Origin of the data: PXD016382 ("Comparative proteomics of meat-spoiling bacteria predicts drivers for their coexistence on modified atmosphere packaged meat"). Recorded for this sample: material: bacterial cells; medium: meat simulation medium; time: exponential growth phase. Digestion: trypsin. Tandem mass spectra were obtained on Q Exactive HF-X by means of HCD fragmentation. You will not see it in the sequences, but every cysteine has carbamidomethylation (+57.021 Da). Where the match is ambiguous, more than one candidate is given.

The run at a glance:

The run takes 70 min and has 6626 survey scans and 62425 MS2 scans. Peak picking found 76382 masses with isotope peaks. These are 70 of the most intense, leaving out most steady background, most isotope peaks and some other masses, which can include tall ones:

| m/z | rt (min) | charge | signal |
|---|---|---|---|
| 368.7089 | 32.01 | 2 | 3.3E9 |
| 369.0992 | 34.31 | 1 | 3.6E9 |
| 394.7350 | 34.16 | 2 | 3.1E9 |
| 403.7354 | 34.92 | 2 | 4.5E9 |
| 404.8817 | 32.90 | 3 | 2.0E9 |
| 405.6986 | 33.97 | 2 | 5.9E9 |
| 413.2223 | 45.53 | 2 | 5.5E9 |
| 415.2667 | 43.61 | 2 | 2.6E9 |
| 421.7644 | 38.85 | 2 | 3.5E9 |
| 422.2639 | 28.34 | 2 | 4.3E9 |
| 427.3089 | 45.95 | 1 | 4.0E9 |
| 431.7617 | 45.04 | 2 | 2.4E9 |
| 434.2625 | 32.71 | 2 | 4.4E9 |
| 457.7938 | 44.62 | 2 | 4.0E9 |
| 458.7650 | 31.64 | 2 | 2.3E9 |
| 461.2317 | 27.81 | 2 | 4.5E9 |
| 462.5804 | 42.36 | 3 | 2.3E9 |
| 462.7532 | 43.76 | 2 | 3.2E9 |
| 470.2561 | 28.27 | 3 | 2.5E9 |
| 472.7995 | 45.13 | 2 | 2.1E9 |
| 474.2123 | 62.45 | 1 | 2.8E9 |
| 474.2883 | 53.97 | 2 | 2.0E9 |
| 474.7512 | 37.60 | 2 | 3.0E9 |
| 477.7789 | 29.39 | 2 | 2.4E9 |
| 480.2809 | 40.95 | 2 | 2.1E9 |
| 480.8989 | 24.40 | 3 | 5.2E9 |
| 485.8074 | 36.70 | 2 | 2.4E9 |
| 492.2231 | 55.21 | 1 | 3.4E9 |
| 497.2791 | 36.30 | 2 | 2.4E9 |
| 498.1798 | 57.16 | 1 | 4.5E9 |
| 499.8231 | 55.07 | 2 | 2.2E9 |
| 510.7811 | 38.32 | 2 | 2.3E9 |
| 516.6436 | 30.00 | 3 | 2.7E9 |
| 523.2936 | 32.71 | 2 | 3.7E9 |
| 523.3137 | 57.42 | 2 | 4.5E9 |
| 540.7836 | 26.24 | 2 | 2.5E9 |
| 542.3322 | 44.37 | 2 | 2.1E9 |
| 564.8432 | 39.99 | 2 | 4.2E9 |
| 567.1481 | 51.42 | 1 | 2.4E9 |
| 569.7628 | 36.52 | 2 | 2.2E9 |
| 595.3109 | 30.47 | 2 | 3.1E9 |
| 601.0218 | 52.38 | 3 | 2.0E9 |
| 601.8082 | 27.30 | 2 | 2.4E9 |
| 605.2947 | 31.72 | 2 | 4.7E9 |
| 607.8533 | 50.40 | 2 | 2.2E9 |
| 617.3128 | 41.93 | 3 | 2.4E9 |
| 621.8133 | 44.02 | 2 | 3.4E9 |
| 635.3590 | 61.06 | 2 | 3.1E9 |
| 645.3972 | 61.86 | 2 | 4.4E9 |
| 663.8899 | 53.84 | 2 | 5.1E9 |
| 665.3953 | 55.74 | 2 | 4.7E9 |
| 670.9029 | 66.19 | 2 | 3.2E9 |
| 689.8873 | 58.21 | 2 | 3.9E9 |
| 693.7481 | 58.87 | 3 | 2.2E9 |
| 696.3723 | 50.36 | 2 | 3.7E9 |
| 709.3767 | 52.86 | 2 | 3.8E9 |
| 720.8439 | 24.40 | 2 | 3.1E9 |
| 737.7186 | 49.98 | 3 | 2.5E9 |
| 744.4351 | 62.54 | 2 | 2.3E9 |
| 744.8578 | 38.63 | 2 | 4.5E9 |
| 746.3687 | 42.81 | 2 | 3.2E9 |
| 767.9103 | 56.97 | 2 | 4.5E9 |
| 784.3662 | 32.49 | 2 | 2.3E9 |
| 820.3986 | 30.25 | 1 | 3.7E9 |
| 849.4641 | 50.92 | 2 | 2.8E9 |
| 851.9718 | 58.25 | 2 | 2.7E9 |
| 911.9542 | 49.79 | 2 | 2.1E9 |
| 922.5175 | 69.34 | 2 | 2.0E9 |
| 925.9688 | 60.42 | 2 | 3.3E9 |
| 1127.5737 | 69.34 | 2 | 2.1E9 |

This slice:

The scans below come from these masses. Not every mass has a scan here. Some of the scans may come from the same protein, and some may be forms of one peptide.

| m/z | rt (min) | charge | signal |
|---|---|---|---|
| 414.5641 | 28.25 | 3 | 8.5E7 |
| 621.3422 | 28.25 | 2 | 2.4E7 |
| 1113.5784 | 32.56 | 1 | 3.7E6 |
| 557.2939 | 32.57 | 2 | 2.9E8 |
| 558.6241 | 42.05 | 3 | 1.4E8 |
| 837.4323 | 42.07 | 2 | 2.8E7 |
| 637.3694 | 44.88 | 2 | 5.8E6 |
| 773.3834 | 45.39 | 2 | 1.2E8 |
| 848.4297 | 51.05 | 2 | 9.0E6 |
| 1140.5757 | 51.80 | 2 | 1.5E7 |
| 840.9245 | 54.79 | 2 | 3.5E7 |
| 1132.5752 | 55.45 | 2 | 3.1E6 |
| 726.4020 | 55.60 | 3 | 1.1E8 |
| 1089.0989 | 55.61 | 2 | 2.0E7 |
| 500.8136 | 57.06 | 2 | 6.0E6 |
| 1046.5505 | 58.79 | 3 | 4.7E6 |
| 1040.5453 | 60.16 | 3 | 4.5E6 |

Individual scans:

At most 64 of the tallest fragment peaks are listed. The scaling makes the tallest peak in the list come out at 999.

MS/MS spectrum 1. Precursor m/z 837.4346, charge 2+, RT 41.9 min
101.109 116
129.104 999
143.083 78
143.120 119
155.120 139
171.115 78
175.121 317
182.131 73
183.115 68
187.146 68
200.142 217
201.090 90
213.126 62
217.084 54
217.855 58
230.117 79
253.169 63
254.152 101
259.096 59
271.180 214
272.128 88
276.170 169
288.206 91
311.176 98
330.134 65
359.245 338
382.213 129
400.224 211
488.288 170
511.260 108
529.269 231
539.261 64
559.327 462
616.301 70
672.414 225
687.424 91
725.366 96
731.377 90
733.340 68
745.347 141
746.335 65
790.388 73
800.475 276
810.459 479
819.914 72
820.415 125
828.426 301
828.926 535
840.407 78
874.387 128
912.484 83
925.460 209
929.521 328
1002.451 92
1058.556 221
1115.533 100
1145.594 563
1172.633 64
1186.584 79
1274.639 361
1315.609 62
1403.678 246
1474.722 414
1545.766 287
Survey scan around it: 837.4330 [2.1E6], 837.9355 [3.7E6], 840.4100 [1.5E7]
Interpretation: KAAEESEEQIAEALR (99%)
Source protein: Cell division protein FtsZ (ftsZ, A0AAW9K2R4)
Peak annotations: 101.11 [a1], 143.08 [int. AA], 175.12 [y1], 182.13 [b2-H2O], 183.12 [b2-NH3], 200.14 [b2], 201.09 [int. AE], 217.08 [int. ES], 253.17 [b3-H2O], 254.15 [b3-NH3], 259.10 [int. EE], 271.18 [b3], 272.13 [int. AAE], 288.21 [y2], 330.13 [int. AEE], 359.25 [y3], 382.21 [b4-H2O], 400.22 [b4], 488.29 [y4], 511.26 [b5-H2O], 529.27 [b5], 559.33 [y5], 616.30 [b6], 672.41 [y6], 745.35 [b7], 800.48 [y7], 828.43 [precursor-H2O²⁺], 828.93 [precursor-NH3²⁺], 874.39 [b8], 912.48 [y8-NH3], 929.52 [y8], 1002.45 [b9], 1058.56 [y9], 1115.53 [b10], 1145.59 [y10], 1186.58 [b11], 1274.64 [y11], 1315.61 [b12], 1403.68 [y12], 1474.72 [y13], 1545.77 [y14]

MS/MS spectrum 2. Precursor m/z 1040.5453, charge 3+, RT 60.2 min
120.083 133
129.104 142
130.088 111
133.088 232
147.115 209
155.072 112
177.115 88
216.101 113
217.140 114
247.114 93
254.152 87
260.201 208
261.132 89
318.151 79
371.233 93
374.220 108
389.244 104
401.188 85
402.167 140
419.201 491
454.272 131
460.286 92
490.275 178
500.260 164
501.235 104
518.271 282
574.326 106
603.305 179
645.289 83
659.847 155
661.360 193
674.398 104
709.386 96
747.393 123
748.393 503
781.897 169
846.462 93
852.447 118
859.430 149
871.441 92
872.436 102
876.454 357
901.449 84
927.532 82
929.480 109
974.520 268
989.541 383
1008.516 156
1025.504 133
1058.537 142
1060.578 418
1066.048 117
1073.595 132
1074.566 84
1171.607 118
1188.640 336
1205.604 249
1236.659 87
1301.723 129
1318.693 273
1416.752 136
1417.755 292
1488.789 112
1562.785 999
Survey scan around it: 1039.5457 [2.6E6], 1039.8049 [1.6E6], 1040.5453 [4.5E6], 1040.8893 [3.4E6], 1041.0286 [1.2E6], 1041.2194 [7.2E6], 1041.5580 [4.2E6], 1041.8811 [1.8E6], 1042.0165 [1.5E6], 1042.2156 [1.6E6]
Interpretation: MIDEGVKGVEFIVANTDIQALQSSNAEIK (90%)
Source protein: Cell division protein FtsZ (ftsZ, A0AAW9K2R4)
Peak annotations: 120.08 [F immonium], 129.10 [y1-H2O], 130.09 [y1-NH3], 147.12 [y1], 216.10 [int. NT], 217.14 [a2], 260.20 [y2], 371.23 [y3-H2O], 389.24 [y3], 402.17 [int. ANTD], 460.29 [y4], 574.33 [y5], 603.31 [b11²⁺], 659.85 [b12²⁺], 661.36 [y6], 709.39 [b13²⁺], 748.39 [y7], 852.45 [b16²⁺], 859.43 [y8-NH3], 876.45 [y8], 901.45 [b17-NH3²⁺], 929.48 [b9], 989.54 [y9], 1058.54 [b10], 1060.58 [y10], 1066.05 [b20²⁺], 1171.61 [y11-NH3], 1188.64 [y11], 1205.60 [b11], 1301.72 [y12], 1318.69 [b12], 1416.75 [y13], 1417.76 [b13], 1488.79 [b14]
Likely also present: ASIM[+15.9949]VPNDYVGAVMEIAQR (2+, m/z 1040.53): 374.22 [y3], 419.20 [b4], 518.27 [b5], 747.39 [y6], 846.46 [y7], 974.52 [y9], 1073.60 [y10], 1236.66 [y11], 1562.79 [y14]

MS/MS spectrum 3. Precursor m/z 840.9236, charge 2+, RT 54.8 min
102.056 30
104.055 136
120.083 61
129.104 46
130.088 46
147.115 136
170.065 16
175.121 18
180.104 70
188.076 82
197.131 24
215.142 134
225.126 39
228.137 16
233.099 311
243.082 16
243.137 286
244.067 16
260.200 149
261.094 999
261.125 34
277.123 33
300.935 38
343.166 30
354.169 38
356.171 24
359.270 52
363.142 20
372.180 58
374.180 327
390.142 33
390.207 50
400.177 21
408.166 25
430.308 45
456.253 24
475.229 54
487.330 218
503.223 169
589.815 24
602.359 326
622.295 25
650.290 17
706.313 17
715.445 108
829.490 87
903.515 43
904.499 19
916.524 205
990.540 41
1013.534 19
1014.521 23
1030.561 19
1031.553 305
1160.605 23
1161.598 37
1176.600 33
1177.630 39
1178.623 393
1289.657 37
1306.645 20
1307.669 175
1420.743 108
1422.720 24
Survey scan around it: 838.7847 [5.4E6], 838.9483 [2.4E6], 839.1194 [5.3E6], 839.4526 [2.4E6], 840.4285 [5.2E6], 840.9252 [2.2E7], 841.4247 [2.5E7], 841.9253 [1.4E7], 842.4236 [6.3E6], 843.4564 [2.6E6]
Interpretation: MELEFDSNLN[+0.9840]GAVIK (99%)
Source protein: Cell division protein FtsZ (ftsZ, A0AAW9K2R4)
Peak annotations: 102.06 [E immonium], 104.06 [M immonium], 120.08 [F immonium], 129.10 [y1-H2O], 130.09 [y1-NH3], 147.12 [y1], 215.14 [int. EL-CO], 225.13 [int. EL-H2O], 228.14 [int. NL], 233.10 [a2], 243.08 [b2-H2O], 243.14 [int. EL], 260.20 [y2], 261.09 [b2], 277.12 [int. EF], 343.17 [int. NLN[+0.9840]], 354.17 [int. ELE-H2O], 356.17 [b3-H2O], 359.27 [y3], 372.18 [int. ELE], 374.18 [b3], 390.21 [int. LEF], 430.31 [y4], 475.23 [a4], 487.33 [y5], 503.22 [b4], 589.82 [y11²⁺], 602.36 [y6], 622.30 [a5], 650.29 [b5], 715.45 [y7], 829.49 [y8], 916.52 [y9], 1013.53 [y10-H2O], 1014.52 [y10-NH3], 1031.55 [y10], 1160.61 [y11-H2O], 1161.60 [y11-NH3], 1178.62 [y11], 1289.66 [y12-H2O], 1307.67 [y12], 1420.74 [y13]

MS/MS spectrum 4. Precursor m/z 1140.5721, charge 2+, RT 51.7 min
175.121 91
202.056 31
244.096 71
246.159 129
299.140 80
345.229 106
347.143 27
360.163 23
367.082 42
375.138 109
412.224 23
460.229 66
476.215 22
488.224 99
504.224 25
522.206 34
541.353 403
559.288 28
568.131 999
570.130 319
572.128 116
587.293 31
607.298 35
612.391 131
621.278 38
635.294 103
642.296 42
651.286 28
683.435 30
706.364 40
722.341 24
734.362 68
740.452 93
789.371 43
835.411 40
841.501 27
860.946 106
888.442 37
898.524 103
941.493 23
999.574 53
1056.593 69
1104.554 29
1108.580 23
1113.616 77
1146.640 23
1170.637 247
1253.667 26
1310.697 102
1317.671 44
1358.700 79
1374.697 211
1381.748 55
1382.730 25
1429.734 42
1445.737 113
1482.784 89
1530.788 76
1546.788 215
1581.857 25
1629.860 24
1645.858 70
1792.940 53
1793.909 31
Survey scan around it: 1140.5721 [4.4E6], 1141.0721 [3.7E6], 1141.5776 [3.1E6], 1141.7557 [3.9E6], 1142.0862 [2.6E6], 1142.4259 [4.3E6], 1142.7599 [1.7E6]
Interpretation: GADMIFVTAGM[+15.9949]GGGTGTGAAPVVAR (99%)
Source protein: Cell division protein FtsZ (ftsZ, A0AAW9K2R4)
Peak annotations: 175.12 [y1], 244.10 [b3], 246.16 [y2], 345.23 [y3], 347.14 [a4], 360.16 [int. DMI], 375.14 [b4], 460.23 [a5], 488.22 [b5], 541.35 [y5], 607.30 [a6], 612.39 [y6], 635.29 [b6], 683.44 [y7], 706.36 [a7], 734.36 [b7], 740.45 [y8], 835.41 [b8], 841.50 [y9], 888.44 [b9-H2O], 898.52 [y10], 999.57 [y11], 1056.59 [y12], 1108.58 [precursor-CH4SO²⁺], 1113.62 [y13], 1170.64 [y14], 1253.67 [y15-CH4SO], 1310.70 [y16-CH4SO], 1317.67 [y15], 1374.70 [y16], 1445.74 [y17], 1482.78 [y18-CH4SO], 1546.79 [y18], 1581.86 [y19-CH4SO], 1645.86 [y19], 1792.94 [y20]

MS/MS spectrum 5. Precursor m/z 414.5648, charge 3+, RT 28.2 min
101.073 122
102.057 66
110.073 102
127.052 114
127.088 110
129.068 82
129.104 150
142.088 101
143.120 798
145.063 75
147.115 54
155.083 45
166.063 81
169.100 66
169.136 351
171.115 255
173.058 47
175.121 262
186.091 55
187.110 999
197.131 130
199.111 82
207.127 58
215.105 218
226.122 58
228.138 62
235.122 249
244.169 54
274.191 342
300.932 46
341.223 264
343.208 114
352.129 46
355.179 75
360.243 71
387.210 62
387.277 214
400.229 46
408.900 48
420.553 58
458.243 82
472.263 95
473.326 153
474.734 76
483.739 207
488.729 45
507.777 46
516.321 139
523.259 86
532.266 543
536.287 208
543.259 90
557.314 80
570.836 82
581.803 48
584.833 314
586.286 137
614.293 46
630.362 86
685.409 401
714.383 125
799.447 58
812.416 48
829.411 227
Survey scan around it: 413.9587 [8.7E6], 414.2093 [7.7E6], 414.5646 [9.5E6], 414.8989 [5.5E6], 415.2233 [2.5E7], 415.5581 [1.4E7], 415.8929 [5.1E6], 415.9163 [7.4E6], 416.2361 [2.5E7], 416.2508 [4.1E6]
Interpretation: GLGAGSNPDIGRK (99%)
Source protein: Cell division protein FtsZ (ftsZ, A0AAW9K2R4)
Peak annotations: 129.10 [y1-H2O], 143.12 [a2], 147.12 [y1], 171.12 [b2], 186.09 [int. GAG], 228.14 [b3], 343.21 [y6²⁺], 360.24 [y3], 400.23 [y7²⁺], 472.26 [y9²⁺], 473.33 [y4], 507.78 [y10²⁺], 536.29 [y11²⁺], 685.41 [y6], 799.45 [y7]

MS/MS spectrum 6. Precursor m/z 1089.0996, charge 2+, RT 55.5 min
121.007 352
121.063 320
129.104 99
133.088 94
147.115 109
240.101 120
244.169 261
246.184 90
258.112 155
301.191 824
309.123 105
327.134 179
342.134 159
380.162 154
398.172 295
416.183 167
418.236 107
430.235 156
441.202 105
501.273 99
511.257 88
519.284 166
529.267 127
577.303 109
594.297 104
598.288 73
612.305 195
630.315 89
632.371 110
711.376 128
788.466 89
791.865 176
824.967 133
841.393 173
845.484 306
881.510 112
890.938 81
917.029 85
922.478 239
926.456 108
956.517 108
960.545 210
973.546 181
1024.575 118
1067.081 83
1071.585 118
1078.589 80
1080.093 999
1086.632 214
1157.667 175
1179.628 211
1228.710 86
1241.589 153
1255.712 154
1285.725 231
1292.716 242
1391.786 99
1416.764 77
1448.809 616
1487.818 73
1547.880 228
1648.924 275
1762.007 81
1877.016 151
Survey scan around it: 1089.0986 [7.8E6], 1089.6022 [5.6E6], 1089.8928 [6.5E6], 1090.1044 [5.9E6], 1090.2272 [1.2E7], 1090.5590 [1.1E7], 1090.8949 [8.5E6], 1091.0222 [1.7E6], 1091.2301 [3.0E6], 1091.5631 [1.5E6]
Interpretation: EQSALTVGVITRPFTFEGPK (99%)
Source protein: Cell division protein FtsZ (ftsZ, A0AAW9K2R4)
Peak annotations: 129.10 [y1-H2O], 147.12 [y1], 240.10 [b2-H2O], 244.17 [y2], 258.11 [b2], 301.19 [y3], 327.13 [b3-H2O], 398.17 [b4-H2O], 416.18 [b4], 430.24 [y4], 501.27 [a5], 511.26 [b5-H2O], 529.27 [b5], 577.30 [y5], 612.31 [b6-H2O], 630.32 [b6], 711.38 [b7-H2O], 824.97 [y15²⁺], 881.51 [y16²⁺], 917.03 [y17²⁺], 922.48 [y8], 960.55 [y18²⁺], 1024.58 [y19²⁺], 1078.59 [y9], 1080.09 [precursor-H2O²⁺], 1179.63 [y10], 1255.71 [b12], 1292.72 [y11], 1391.79 [y12], 1448.81 [y13], 1547.88 [y14], 1648.92 [y15], 1762.01 [y16], 1877.02 [b17]

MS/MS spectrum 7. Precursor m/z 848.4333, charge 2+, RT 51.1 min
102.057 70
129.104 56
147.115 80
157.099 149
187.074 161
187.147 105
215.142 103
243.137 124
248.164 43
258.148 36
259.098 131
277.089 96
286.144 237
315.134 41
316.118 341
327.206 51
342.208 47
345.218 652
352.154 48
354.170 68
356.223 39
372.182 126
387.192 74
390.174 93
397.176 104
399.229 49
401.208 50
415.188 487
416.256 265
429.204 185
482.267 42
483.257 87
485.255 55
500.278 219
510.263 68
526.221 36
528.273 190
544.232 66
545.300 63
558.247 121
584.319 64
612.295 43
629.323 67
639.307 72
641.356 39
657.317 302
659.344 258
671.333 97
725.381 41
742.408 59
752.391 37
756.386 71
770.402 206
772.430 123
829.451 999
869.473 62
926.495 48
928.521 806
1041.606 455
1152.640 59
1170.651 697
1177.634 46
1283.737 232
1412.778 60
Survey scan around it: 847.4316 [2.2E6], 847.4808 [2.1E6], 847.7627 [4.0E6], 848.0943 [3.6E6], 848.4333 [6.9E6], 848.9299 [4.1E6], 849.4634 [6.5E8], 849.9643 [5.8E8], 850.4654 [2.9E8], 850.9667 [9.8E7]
Interpretation: M[+15.9949]ELEFDSNLNGAVIK (90%)
Source protein: Cell division protein FtsZ (ftsZ, A0AAW9K2R4)
Peak annotations: 147.12 [y1], 277.09 [b2], 390.17 [b3], 1177.63 [y11]

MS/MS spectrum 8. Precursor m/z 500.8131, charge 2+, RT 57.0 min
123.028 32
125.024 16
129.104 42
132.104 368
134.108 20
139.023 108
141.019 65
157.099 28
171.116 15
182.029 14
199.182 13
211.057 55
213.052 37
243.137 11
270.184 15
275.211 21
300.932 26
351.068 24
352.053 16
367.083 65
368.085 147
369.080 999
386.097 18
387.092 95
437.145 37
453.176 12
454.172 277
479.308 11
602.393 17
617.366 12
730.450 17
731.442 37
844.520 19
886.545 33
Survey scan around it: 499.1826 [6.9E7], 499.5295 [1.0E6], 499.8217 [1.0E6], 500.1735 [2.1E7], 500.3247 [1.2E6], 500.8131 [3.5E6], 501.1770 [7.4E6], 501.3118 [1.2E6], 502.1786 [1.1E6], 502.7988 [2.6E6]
Interpretation: [+43.0058]-LLEIVDKK (40%)
Source protein: Cell division protein FtsZ (ftsZ, A0AAW9K2R4), if the peptide is right
Peak annotations: 129.10 [a1], 157.10 [b1], 270.18 [b2], 275.21 [y2], 602.39 [y5], 731.44 [y6], 844.52 [y7]

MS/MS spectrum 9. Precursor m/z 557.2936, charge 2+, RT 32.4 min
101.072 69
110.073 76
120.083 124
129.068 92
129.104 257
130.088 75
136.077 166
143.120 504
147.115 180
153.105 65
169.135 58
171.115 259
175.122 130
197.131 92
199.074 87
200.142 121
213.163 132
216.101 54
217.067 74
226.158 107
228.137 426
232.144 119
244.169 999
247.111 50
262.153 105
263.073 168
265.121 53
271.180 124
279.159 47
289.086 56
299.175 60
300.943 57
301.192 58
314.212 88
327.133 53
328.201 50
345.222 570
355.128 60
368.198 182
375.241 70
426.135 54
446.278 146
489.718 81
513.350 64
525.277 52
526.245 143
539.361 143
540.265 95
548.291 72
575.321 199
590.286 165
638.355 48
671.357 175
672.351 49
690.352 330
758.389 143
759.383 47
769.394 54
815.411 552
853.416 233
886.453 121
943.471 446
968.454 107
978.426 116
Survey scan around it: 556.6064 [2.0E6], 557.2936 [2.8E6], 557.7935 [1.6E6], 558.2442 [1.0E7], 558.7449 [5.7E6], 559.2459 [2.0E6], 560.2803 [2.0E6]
Compared with scan 5, this peptide measures about 128.10 Da lighter. Shared peaks include that scan's b2 and b3. Moved by the same mass: that scan's y3 to 232.14 (y2 here), y7 to 671.36 (y6 here).
Interpretation: GLGAGSNPDIGR (99%)
Source protein: Cell division protein FtsZ (ftsZ, A0AAW9K2R4)
Peak annotations: 143.12 [a2], 153.11 [b2-H2O], 171.12 [b2], 175.12 [y1], 200.14 [a3], 216.10 [int. AGS], 228.14 [b3], 232.14 [y2], 271.18 [a4], 299.18 [b4], 327.13 [int. NPD], 328.20 [y3-NH3], 548.29 [precursor-H2O²⁺], 671.36 [y6], 758.39 [y7], 815.41 [y8], 886.45 [y9], 943.47 [y10]
Likely also present: M[+15.9949]DYDEAISR (2+, m/z 558.24): 262.15 [y2], 263.07 [b2], 375.24 [y3], 426.14 [b3], 446.28 [y4], 575.32 [y5], 690.35 [y6], 853.42 [y7]

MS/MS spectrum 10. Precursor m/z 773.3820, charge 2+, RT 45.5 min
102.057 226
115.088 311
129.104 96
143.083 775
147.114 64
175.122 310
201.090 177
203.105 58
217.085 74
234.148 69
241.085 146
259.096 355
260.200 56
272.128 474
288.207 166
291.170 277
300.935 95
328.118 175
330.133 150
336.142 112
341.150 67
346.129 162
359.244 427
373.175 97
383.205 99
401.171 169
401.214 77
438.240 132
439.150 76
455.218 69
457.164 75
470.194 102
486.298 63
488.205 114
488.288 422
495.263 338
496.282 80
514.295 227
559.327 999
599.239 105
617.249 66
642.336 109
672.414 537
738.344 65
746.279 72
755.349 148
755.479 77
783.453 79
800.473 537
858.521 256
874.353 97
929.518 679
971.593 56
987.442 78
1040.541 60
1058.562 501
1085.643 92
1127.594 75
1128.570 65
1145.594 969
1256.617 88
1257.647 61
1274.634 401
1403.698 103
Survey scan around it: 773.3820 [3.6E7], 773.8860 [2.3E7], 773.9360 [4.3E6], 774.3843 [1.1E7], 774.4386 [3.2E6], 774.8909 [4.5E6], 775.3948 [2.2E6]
Relative to scan 1, this peptide measures about 128.11 Da lighter. Recurring here: that scan's y4, y5, y6, y7, y8, y9, y10 and y11. Moved by the same mass: that scan's b5 to 401.17 (b4 here), b6 to 488.21 (b5 here), b7 to 617.25 (b6 here), b9 to 874.35 (b8 here), b10 to 987.44 (b9 here).
Interpretation: AAEESEEQIAEALR (99%)
Source protein: Cell division protein FtsZ (ftsZ, A0AAW9K2R4)
Peak annotations: 102.06 [E immonium], 115.09 [a2], 143.08 [b2], 175.12 [y1], 201.09 [int. AE], 217.09 [int. ES], 241.09 [int. EE-H2O], 259.10 [int. EE], 272.13 [b3], 288.21 [y2], 328.12 [int. EES-H2O], 330.13 [int. AEE], 346.13 [int. EES], 359.24 [y3], 373.18 [a4], 401.17 [b4], 470.19 [b5-H2O], 488.21 [b5], 488.29 [y4], 559.33 [y5], 599.24 [b6-H2O], 617.25 [b6], 672.41 [y6], 783.45 [y7-NH3], 800.47 [y7], 874.35 [b8], 929.52 [y8], 987.44 [b9], 1040.54 [y9-H2O], 1058.56 [y9], 1128.57 [y10-NH3], 1145.59 [y10], 1256.62 [y11-H2O], 1274.63 [y11]

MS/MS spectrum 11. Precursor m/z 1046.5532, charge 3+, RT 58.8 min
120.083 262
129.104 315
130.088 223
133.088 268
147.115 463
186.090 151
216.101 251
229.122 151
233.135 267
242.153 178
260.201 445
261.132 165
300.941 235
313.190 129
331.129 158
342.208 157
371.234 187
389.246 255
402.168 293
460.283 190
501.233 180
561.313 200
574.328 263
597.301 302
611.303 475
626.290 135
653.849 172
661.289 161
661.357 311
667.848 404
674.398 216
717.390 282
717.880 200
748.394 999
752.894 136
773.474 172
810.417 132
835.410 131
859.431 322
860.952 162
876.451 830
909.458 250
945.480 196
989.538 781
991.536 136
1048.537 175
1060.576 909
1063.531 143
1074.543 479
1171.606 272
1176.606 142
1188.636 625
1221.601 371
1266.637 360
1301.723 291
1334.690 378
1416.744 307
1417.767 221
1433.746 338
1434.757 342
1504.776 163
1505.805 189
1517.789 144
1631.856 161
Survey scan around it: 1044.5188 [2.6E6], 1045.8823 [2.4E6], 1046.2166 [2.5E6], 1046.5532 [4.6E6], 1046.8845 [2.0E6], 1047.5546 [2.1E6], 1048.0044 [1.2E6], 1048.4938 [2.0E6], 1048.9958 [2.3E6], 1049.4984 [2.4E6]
Interpretation: M[+15.9949]IDEGVKGVEFIVANTDIQALQSSNAEIK picked at isotope +2 (98%)
Source protein: Cell division protein FtsZ (ftsZ, A0AAW9K2R4)
Peak annotations: 120.08 [F immonium], 129.10 [y1-H2O], 130.09 [y1-NH3], 147.12 [y1], 186.09 [int. AN], 216.10 [int. NT], 229.12 [int. ID], 233.14 [a2], 242.15 [int. IQ], 260.20 [y2], 261.13 [b2], 313.19 [int. IQA], 331.13 [int. NTD], 371.23 [y3-H2O], 389.25 [y3], 402.17 [int. ANTD], 460.28 [y4], 574.33 [y5], 611.30 [b11²⁺], 661.29 [b6], 661.36 [y6], 667.85 [b12²⁺], 717.39 [b13²⁺], 748.39 [y7], 752.89 [b14²⁺], 859.43 [y8-NH3], 876.45 [y8], 909.46 [b17-NH3²⁺], 945.48 [b9], 989.54 [y9], 1060.58 [y10], 1074.54 [b10], 1171.61 [y11-NH3], 1188.64 [y11], 1221.60 [b11], 1301.72 [y12], 1334.69 [b12], 1416.74 [y13], 1433.75 [b13], 1434.76 [b13+i], 1504.78 [b14], 1517.79 [y14], 1631.86 [y15]

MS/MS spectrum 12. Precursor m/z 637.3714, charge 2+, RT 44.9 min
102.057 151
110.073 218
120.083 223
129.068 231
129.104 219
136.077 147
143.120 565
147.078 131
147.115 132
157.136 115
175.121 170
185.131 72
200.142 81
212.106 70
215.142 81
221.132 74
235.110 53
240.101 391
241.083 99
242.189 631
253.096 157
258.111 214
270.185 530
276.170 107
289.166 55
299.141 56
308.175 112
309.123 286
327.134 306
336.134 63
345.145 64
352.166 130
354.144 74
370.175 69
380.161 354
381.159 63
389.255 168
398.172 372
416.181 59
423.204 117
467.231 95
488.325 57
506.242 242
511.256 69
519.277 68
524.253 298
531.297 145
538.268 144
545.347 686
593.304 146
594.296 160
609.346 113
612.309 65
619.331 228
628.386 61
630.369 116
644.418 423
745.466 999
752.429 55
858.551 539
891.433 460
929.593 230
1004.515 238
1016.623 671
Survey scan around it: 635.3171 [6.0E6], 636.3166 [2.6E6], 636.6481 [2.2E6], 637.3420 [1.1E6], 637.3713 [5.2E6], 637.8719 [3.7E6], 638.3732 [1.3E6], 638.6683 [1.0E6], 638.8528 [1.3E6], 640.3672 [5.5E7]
Against scan 6, this peptide measures about 903.46 Da lighter. Recurring here: scan 6's b2 and b4. Moved by the same mass: scan 6's y10 to 276.17 (y2 here), y11 to 389.26 (y3 here), y12 to 488.33 (y4 here), y13 to 545.35 (y5 here), y14 to 644.42 (y6 here).
Interpretation: EQSALTVGVITR (99%)
Source protein: Cell division protein FtsZ (ftsZ, A0AAW9K2R4)
Peak annotations: 102.06 [a1], 157.14 [int. AL-CO], 175.12 [y1], 185.13 [int. AL], 215.14 [int. LT], 240.10 [b2-H2O], 241.08 [b2-NH3], 258.11 [b2], 270.19 [int. GVI], 276.17 [y2], 327.13 [b3-H2O], 345.15 [b3], 389.26 [y3], 398.17 [b4-H2O], 416.18 [b4], 488.33 [y4], 511.26 [b5-H2O], 545.35 [y5], 612.31 [b6-H2O], 644.42 [y6], 745.47 [y7], 858.55 [y8], 929.59 [y9], 1016.62 [y10]

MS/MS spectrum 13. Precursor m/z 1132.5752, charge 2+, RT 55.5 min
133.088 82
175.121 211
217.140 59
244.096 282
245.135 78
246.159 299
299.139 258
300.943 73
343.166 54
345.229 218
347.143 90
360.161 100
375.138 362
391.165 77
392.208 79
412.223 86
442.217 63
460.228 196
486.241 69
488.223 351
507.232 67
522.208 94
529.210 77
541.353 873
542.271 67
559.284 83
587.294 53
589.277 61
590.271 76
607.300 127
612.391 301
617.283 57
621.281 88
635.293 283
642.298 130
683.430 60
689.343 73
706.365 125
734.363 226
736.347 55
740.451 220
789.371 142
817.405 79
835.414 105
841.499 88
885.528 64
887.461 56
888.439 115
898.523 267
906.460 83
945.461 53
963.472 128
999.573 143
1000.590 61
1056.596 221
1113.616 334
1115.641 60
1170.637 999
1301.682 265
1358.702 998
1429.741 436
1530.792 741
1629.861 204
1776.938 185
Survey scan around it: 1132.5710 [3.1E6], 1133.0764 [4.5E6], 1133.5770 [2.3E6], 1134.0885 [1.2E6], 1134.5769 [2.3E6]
Against scan 4, this peptide measures about 15.99 Da lighter. Shared peaks include scan 4's y7, y8, y9, y10, y11, y12, y13 and y14. Moved by the same mass: that scan's y15 to 1301.68, y16 to 1358.70, y17 to 1429.74, y18 to 1530.79, y19 to 1629.86.
Interpretation: GADMIFVTAGMGGGTGTGAAPVVAR (99%)
Source protein: Cell division protein FtsZ (ftsZ, A0AAW9K2R4)
Peak annotations: 175.12 [y1], 217.14 [int. MI-CO], 244.10 [b3], 245.14 [int. MI], 246.16 [y2], 345.23 [y3], 347.14 [a4], 360.16 [int. DMI], 375.14 [b4], 392.21 [int. MIF], 460.23 [a5], 488.22 [b5], 507.23 [int. DMIF], 541.35 [y5], 607.30 [a6], 612.39 [y6], 617.28 [b6-H2O], 635.29 [b6], 683.43 [y7], 706.37 [y17-H2O²⁺], 734.36 [b7], 740.45 [y8], 817.41 [b8-H2O], 835.41 [b8], 841.50 [y9], 888.44 [b9-H2O], 898.52 [y10], 906.46 [b9], 945.46 [b10-H2O], 963.47 [b10], 999.57 [y11], 1056.60 [y12], 1113.62 [y13], 1170.64 [y14], 1301.68 [y15], 1358.70 [y16], 1429.74 [y17], 1530.79 [y18], 1629.86 [y19], 1776.94 [y20]

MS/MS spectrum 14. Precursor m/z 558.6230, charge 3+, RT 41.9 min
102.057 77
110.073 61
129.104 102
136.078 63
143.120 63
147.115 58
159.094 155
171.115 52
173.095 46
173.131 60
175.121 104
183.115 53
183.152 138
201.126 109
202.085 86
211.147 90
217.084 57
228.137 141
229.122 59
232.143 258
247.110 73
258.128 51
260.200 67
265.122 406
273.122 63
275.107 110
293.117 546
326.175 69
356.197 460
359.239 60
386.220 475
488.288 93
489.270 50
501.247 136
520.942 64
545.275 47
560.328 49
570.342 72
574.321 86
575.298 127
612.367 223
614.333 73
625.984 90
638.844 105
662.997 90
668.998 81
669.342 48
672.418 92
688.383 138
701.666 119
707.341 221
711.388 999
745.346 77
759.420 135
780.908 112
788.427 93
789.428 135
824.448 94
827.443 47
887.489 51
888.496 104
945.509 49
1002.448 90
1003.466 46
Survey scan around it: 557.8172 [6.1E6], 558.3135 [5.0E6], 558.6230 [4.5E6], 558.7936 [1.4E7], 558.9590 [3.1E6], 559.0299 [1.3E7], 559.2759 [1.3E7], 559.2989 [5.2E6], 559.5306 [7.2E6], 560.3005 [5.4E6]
The same neutral mass as scan 1, at another charge and at about the same time. Shared peaks include scan 1's b7, b9, y1, y3, y4 and y6.
Interpretation: KAAEESEEQIAEALR (90%)
Source protein: Cell division protein FtsZ (ftsZ, A0AAW9K2R4)
Peak annotations: 102.06 [E immonium], 175.12 [y1], 183.12 [b2-NH3], 359.24 [y3], 488.29 [y4], 672.42 [y6], 745.35 [b7], 1002.45 [b9]

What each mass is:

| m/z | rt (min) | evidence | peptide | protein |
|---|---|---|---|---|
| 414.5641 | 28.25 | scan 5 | GLGAGSNPDIGRK | ftsZ |
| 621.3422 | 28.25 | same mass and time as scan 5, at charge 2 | GLGAGSNPDIGRK | ftsZ |
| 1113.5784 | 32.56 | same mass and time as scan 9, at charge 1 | GLGAGSNPDIGR | ftsZ |
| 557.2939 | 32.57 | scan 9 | GLGAGSNPDIGR | ftsZ |
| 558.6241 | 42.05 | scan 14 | KAAEESEEQIAEALR | ftsZ |
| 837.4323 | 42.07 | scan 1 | KAAEESEEQIAEALR | ftsZ |
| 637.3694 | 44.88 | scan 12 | EQSALTVGVITR | ftsZ |
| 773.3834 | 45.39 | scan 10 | AAEESEEQIAEALR | ftsZ |
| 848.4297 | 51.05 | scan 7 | M[+15.9949]ELEFDSNLNGAVIK | ftsZ |
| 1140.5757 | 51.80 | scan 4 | GADMIFVTAGM[+15.9949]GGGTGTGAAPVVAR | ftsZ |
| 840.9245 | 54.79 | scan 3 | MELEFDSNLN[+0.9840]GAVIK | ftsZ |
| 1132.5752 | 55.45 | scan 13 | GADMIFVTAGMGGGTGTGAAPVVAR | ftsZ |
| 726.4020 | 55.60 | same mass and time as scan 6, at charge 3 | EQSALTVGVITRPFTFEGPK | ftsZ |
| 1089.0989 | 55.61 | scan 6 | EQSALTVGVITRPFTFEGPK | ftsZ |
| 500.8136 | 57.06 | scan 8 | [+43.0058]-LLEIVDKK (only a guess) | ftsZ, if the peptide is right |
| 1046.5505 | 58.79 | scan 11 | M[+15.9949]IDEGVKGVEFIVANTDIQALQSSNAEIK picked at isotope +2 | ftsZ |
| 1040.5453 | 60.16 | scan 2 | MIDEGVKGVEFIVANTDIQALQSSNAEIK | ftsZ |

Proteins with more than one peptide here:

- Scans 1, 2, 3, 4, 5, 6, 7, 9, 10, 11, 12, 13 and 14: 9 peptides of Cell division protein FtsZ (ftsZ, A0AAW9K2R4). These scans cover residues 1-15, 30-58, 68-119 and 123-142 of its 424 residues. Scan 8 may belong here too.